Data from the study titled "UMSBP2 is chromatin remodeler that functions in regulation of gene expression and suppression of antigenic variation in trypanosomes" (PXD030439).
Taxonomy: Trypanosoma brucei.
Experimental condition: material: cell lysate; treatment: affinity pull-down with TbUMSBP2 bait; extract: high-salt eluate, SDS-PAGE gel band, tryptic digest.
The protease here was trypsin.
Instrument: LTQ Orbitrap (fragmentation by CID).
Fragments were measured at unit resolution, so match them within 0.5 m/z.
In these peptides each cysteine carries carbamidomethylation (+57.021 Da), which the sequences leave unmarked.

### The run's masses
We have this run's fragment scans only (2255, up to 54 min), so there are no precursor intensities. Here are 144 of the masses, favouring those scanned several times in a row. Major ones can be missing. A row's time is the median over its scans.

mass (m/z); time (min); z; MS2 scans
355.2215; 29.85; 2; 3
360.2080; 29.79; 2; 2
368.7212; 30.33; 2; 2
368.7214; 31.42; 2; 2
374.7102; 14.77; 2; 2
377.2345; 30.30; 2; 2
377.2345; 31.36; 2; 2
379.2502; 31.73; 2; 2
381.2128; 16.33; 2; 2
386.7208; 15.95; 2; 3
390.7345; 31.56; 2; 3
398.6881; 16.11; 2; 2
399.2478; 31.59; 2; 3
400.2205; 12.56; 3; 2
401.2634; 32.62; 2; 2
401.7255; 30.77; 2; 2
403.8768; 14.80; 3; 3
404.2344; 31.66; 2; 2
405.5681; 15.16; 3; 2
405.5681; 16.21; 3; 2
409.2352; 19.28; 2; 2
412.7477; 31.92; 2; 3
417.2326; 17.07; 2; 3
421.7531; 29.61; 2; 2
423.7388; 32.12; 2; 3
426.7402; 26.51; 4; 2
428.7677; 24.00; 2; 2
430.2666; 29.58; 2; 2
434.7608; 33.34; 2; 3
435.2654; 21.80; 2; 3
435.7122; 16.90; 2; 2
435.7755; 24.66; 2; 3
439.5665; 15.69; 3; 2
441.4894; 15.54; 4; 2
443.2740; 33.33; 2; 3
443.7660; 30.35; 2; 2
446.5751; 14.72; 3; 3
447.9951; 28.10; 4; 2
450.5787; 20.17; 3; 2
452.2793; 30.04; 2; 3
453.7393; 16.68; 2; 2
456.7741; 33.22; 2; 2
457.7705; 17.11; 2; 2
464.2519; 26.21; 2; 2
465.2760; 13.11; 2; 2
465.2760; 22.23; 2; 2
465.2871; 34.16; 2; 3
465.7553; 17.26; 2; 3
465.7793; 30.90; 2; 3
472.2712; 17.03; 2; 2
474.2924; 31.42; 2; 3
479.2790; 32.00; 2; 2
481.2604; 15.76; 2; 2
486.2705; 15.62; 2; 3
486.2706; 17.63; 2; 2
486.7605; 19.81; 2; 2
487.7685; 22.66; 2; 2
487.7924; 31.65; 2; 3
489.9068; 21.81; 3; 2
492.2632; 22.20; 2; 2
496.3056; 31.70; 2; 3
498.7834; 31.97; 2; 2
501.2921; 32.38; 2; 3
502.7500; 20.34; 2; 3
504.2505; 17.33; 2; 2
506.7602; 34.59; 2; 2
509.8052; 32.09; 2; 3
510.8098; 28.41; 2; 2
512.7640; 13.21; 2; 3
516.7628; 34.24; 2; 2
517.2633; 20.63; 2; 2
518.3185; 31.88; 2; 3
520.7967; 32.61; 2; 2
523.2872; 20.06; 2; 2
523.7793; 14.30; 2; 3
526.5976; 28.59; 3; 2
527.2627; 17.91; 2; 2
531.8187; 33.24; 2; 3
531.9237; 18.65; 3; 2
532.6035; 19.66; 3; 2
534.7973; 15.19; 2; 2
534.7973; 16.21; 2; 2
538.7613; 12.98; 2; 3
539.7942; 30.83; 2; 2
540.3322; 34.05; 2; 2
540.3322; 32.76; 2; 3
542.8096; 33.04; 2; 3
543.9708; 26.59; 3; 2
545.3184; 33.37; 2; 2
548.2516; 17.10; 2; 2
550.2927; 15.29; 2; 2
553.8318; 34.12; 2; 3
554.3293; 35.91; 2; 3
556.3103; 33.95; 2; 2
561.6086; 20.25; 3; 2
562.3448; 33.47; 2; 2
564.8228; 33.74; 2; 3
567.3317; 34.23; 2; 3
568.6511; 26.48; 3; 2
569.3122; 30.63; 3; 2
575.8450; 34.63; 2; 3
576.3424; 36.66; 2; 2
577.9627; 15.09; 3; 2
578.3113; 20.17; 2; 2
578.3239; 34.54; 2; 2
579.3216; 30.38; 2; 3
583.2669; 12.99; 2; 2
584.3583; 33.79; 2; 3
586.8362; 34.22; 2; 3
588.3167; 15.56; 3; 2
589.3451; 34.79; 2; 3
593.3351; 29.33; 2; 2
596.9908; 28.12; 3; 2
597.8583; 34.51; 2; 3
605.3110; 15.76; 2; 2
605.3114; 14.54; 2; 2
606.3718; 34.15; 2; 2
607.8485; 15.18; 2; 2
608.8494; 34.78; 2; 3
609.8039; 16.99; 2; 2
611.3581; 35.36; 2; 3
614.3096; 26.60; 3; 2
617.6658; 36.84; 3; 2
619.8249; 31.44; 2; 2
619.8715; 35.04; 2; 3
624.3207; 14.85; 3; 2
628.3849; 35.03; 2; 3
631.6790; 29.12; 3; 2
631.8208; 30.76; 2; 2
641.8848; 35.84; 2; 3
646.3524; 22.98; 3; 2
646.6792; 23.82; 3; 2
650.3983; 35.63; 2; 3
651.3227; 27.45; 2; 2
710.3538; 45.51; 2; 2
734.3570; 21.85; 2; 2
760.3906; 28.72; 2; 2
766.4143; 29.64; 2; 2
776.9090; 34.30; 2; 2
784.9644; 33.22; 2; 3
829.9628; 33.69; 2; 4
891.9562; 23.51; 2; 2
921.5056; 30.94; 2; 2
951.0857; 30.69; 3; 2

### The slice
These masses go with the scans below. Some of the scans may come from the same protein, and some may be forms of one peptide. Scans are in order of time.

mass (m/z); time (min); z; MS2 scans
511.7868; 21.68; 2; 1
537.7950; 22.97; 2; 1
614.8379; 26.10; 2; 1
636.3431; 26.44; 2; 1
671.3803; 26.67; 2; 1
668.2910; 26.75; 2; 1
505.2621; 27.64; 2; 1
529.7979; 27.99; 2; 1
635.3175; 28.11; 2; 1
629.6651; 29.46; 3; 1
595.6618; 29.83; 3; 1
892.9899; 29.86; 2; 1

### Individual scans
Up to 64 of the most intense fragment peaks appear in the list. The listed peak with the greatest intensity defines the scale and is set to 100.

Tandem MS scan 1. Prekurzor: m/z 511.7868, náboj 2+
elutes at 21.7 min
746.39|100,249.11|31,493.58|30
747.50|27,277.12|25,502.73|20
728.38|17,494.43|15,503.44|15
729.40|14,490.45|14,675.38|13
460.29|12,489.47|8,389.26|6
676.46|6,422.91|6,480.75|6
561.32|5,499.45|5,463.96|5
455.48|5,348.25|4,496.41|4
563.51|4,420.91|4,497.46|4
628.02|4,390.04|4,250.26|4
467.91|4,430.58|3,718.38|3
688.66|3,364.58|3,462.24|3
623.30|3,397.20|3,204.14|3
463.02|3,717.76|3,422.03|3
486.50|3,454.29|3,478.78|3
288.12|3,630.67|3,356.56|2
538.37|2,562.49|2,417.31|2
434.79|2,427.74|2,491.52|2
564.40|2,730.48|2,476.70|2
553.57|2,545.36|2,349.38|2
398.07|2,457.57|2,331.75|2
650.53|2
Peptide matches:
1. YIANTATLR | confident
Peaks accounted for:
249.11,a_2
277.12,b_2
288.12,y_2
348.25,b_3
389.26,y_3
460.29,y_4
462.24,b_4
502.73,prec-H2O^2
545.36,b_5-H2O
561.32,y_5
562.49,y_5 13C
675.38,y_6
676.46,y_6 13C
718.38,b_7-NH3
728.38,y_7-H2O
746.39,y_7
747.50,y_7 13C

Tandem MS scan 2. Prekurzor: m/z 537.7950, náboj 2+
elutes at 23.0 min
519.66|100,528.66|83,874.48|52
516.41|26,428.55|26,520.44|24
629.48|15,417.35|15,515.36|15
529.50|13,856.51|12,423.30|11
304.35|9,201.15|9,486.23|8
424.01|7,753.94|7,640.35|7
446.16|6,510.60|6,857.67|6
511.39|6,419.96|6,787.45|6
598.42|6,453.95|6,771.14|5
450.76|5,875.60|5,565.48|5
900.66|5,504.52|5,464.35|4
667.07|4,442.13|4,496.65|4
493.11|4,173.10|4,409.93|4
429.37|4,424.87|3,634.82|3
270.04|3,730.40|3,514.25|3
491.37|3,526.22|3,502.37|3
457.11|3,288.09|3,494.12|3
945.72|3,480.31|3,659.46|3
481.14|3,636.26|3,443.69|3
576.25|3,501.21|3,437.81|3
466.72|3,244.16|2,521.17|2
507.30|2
Peptide matches:
1. AESGTLVIER | confident
Peaks accounted for:
173.10,a_2
201.15,b_2
270.04,b_3-H2O
288.09,b_3
304.35,y_2
417.35,y_3
446.16,b_5
516.41,y_4
528.66,prec-H2O^2
629.48,y_5
640.35,b_7-H2O
730.40,y_6
787.45,y_7
856.51,y_8-H2O
874.48,y_8
875.60,y_8 13C
900.66,b_9

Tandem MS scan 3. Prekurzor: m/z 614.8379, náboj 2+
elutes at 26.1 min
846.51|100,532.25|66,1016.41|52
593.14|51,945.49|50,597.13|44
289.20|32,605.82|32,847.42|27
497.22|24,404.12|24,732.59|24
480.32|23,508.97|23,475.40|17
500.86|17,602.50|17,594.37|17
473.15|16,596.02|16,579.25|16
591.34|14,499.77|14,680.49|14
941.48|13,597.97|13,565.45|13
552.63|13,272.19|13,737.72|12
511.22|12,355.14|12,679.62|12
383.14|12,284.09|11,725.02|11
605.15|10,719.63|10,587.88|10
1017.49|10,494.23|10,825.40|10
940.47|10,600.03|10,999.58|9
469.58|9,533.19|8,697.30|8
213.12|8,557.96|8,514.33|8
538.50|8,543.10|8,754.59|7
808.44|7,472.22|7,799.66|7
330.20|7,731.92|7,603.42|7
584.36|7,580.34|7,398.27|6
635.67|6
Peptide matches:
1. VLAVNLSGADNR | confident
Peaks accounted for:
213.12,b_2
272.19,y_2-NH3
284.09,b_3
289.20,y_2
355.14,a_4
383.14,b_4
404.12,y_3
475.40,y_4
480.32,b_5-NH3
497.22,b_5
508.97,y_10^2
514.33,y_5-H2O
532.25,y_5
533.19,y_5 13C
565.45,y_11^2
605.82,prec-H2O^2
680.49,b_7-NH3
697.30,b_7
732.59,y_7
754.59,b_8
808.44,b_9-NH3
825.40,b_9
846.51,y_8
847.42,y_8 13C
940.47,b_10
945.49,y_9
1016.41,y_10
1017.49,y_10 13C

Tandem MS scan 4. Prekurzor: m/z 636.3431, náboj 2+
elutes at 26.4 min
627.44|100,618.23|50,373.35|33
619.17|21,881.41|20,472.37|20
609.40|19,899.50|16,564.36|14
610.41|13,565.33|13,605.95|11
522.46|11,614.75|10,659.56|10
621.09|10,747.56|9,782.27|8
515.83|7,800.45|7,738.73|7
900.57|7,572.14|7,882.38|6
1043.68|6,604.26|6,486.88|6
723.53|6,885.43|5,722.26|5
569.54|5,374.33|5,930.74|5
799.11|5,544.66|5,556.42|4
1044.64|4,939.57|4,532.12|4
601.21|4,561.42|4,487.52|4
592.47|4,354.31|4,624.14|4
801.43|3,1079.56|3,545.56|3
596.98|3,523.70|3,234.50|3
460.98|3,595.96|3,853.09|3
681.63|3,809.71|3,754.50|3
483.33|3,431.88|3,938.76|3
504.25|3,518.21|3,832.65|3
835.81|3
Peptide matches:
1. EVASYLHVPTR | confident
Peaks accounted for:
373.35,y_3
374.33,y_3 13C
472.37,y_4
522.46,y_9^2
592.47,y_5-NH3
609.40,y_5
627.44,prec-H2O^2
800.45,b_7
801.43,b_7 13C
881.41,b_8-H2O
882.38,b_8-H2O 13C
899.50,b_8
900.57,b_8 13C
1043.68,y_9
1044.64,y_9 13C
1079.56,b_10-H2O

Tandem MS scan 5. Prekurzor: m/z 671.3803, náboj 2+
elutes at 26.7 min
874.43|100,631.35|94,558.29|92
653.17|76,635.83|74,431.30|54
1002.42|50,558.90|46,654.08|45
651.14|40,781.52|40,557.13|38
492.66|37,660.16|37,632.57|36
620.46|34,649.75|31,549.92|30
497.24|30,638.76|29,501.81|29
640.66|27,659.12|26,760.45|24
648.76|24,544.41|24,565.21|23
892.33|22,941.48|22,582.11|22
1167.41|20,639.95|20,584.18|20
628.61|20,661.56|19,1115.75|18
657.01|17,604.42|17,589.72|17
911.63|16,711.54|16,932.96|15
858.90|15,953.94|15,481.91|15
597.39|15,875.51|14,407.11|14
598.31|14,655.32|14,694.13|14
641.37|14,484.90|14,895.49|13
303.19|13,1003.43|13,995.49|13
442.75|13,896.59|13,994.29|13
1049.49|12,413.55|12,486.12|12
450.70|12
Peptide matches:
1. LLLQNESLQQR | confident
Peaks accounted for:
303.19,y_2
431.30,y_3
501.81,y_8^2
544.41,y_4
558.29,y_9^2
631.35,y_5
711.54,b_6
760.45,y_6
874.43,y_7
875.51,y_7 13C
911.63,b_8
1002.42,y_8
1003.43,y_8 13C
1115.75,y_9

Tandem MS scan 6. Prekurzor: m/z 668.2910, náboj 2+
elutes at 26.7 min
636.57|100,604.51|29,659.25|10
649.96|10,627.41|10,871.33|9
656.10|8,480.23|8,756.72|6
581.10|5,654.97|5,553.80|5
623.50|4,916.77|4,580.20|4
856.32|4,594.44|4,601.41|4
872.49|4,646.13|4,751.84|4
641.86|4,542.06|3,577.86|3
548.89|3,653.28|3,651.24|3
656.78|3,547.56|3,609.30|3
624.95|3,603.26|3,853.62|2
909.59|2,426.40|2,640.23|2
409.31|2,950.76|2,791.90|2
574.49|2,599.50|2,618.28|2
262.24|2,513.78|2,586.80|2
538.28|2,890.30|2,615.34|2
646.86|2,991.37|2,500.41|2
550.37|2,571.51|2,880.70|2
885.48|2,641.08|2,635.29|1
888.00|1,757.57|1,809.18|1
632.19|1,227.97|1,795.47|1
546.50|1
Peptide matches:
1. (+42.01)-M(+15.99)M(+15.99)KDFEAFSR | probable
Peaks accounted for:
409.31,y_3
480.23,y_4
580.20,b_4
609.30,y_5
659.25,prec-H2O^2
856.32,b_6
871.33,y_7
872.49,y_7 13C

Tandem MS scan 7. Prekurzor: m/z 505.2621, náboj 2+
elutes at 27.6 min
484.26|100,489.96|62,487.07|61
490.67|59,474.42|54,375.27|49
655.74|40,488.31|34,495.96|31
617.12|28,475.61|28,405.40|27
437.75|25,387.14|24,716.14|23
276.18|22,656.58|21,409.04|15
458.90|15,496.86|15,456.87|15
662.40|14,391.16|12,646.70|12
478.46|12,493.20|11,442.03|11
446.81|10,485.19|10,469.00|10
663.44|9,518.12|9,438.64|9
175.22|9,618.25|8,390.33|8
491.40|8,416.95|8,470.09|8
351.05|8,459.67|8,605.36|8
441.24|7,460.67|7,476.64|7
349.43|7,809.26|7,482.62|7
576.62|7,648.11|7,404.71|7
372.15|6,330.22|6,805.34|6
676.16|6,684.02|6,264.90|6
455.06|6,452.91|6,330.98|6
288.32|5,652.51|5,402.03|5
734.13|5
Peptide matches:
1. EAFGMVVTR | confident
Peaks accounted for:
175.22,y_1
276.18,y_2
330.22,b_3-H2O
375.27,y_3
387.14,b_4-H2O
474.42,y_4
495.96,prec-H2O^2
605.36,y_5
662.40,y_6

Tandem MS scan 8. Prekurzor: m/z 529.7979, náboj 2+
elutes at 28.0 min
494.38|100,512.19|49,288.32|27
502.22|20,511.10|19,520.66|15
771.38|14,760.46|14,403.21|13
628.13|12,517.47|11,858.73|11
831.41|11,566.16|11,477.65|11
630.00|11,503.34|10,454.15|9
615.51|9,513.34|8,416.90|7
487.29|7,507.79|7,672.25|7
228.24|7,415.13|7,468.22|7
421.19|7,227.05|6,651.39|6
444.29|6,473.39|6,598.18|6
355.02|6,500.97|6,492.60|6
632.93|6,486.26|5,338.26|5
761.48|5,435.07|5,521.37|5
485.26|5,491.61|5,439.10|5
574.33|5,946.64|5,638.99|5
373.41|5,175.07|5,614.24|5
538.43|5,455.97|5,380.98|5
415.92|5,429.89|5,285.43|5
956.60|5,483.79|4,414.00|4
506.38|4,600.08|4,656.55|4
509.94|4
Peptide matches:
1. LSNEIVDLR | confident
Peaks accounted for:
175.07,y_1
288.32,y_2
403.21,y_3
444.29,b_4
485.26,y_4-NH3
502.22,y_4
520.66,prec-H2O^2
615.51,y_5
656.55,b_6
771.38,b_7
858.73,y_7

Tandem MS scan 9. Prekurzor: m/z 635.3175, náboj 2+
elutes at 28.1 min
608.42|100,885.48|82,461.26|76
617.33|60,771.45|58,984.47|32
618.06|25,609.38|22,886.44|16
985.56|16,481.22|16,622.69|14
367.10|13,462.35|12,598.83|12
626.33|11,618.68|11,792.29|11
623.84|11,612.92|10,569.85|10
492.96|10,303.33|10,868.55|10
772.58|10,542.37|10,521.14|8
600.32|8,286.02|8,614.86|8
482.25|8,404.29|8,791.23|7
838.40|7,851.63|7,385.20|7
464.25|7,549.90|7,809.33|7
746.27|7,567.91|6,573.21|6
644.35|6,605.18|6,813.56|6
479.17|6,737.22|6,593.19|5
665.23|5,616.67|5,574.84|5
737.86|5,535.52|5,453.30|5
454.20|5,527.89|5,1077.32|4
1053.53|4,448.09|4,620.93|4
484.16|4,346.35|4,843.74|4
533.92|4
Peptide matches:
1. EGVVNYFGTQR | confident
Peaks accounted for:
303.33,y_2
385.20,b_4
404.29,y_3
461.26,y_4
462.35,y_4 13C
481.22,b_5-H2O
492.96,y_8^2
542.37,y_9^2
608.42,y_5
609.38,y_5 13C
626.33,prec-H2O^2
644.35,b_6-H2O
771.45,y_6
772.58,y_6 13C
809.33,b_7
868.55,y_7-NH3
885.48,y_7
886.44,y_7 13C
984.47,y_8
985.56,y_8 13C

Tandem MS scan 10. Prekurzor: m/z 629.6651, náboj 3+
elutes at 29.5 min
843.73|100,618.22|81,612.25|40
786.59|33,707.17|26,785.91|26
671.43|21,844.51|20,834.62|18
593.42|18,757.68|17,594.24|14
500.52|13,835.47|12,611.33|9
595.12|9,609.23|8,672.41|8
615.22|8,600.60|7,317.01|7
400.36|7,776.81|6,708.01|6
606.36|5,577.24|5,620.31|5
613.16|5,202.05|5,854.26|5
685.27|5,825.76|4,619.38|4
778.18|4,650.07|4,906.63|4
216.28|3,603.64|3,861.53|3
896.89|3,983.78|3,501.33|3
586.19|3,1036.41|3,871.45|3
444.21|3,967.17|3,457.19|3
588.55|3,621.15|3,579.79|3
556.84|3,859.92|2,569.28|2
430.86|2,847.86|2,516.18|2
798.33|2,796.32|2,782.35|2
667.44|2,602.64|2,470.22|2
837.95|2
Peptide matches:
1. SNDGTNLWISKPTNLAR | confident
Peaks accounted for:
202.05,b_2
317.01,b_3
457.19,b_5-H2O
500.52,y_9^2
593.42,y_10^2
609.23,b_11^2
650.07,y_11^2
671.43,y_6
672.41,y_6 13C
685.27,b_7-NH3
707.17,y_12^2
757.68,y_13^2
785.91,y_14^2
834.62,y_15-H2O^2
843.73,y_15^2

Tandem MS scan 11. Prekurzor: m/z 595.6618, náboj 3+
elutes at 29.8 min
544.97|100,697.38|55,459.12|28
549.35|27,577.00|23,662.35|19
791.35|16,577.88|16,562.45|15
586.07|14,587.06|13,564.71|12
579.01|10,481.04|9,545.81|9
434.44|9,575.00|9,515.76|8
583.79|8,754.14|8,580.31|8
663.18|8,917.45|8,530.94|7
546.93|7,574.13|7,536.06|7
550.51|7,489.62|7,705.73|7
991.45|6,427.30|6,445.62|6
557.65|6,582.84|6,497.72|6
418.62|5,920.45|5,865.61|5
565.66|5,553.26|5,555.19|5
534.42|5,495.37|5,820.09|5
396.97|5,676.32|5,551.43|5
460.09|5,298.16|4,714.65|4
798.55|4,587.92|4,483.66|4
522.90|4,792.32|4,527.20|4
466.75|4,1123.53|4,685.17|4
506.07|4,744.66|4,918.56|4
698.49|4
Peptide matches:
1. AKLEGVVPAEELDSVTK | confident
Peaks accounted for:
434.44,y_4
497.72,b_10^2
544.97,y_10^2
549.35,y_5
550.51,y_5 13C
562.45,b_11^2
580.31,b_6-H2O
662.35,y_6
663.18,y_6 13C
676.32,b_13^2
697.38,b_7
698.49,b_7 13C
791.35,y_7
792.32,y_7 13C
820.09,b_16^2
865.61,b_9
920.45,y_8
991.45,y_9
1123.53,b_11

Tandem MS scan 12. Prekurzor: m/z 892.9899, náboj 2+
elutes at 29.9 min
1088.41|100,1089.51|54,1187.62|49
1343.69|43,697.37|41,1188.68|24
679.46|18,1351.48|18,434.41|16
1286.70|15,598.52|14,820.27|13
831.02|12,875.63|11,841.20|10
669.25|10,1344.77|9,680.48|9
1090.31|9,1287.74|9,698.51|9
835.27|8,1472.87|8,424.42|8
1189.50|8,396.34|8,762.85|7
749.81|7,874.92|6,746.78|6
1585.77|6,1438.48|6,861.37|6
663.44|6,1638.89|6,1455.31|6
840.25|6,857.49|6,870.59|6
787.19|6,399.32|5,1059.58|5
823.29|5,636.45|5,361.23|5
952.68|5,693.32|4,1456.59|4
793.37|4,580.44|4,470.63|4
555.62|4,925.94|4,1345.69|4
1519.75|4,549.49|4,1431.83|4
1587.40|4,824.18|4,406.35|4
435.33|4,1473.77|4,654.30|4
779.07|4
The same neutral mass as scan 11, at another charge and at about the same time. Shared peaks include scan 11's b_7, b_16^2, y_4 and y_5.
Peptide matches:
1. AKLEGVVPAEELDSVTK | confident
Peaks accounted for:
434.41,y_4
435.33,y_4 13C
549.49,y_5
580.44,b_6-H2O
598.52,b_6
669.25,a_7
679.46,b_7-H2O
697.37,b_7
698.51,b_7 13C
793.37,y_15^2
820.27,b_16^2
857.49,y_16^2
1088.41,y_10
1089.51,y_10 13C
1187.62,y_11
1188.68,y_11 13C
1286.70,y_12
1287.74,y_12 13C
1343.69,y_13
1344.77,y_13 13C
1351.48,b_13
1472.87,y_14
1473.77,y_14 13C
1519.75,b_15-H2O
1585.77,y_15
1638.89,b_16

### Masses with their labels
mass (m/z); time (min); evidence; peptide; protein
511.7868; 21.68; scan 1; YIANTATLR; Tubulin--tyrosine ligase-like protein 12 SET-like domain-containing protein (Q386R8)
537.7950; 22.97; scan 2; AESGTLVIER; TRUD domain-containing protein (Q38A69)
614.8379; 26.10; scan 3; VLAVNLSGADNR; Tubulin--tyrosine ligase-like protein 12 SET-like domain-containing protein (Q386R8)
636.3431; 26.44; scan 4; EVASYLHVPTR; TRUD domain-containing protein (Q38A69)
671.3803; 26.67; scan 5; LLLQNESLQQR; Tb04.29M18.770
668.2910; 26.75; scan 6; (+42.01)-M(+15.99)M(+15.99)KDFEAFSR; Tubulin--tyrosine ligase-like protein 12 SET-like domain-containing protein (Q386R8)
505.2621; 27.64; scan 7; EAFGMVVTR; Tubulin--tyrosine ligase-like protein 12 SET-like domain-containing protein (Q386R8)
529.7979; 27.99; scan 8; LSNEIVDLR; Tb04.29M18.770
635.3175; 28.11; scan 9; EGVVNYFGTQR; TRUD domain-containing protein (Q38A69)
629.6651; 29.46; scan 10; SNDGTNLWISKPTNLAR; Tubulin--tyrosine ligase-like protein 12 SET-like domain-containing protein (Q386R8)
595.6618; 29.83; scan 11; AKLEGVVPAEELDSVTK; TRUD domain-containing protein (Q38A69)
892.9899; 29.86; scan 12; AKLEGVVPAEELDSVTK; TRUD domain-containing protein (Q38A69)

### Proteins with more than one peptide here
- Scans 1, 3, 6, 7 and 10: 5 peptides of Tubulin--tyrosine ligase-like protein 12 SET-like domain-containing protein (Tb11.02.0020, Q386R8). These scans cover residues 1-10, 115-126, 412-428, 455-463 and 566-574 of its 646 residues.
- Scans 2, 4, 9, 11 and 12: 4 peptides of TRUD domain-containing protein (Tb10.6k15.1380, Q38A69). These scans cover residues 132-148, 187-196, 235-245 and 337-347 of its 685 residues.
- Scans 5 and 8: 2 peptides of C2 domain-containing protein (Tb04.29M18.770, Q583I5). These scans cover residues 468-478 and 580-588 of its 906 residues.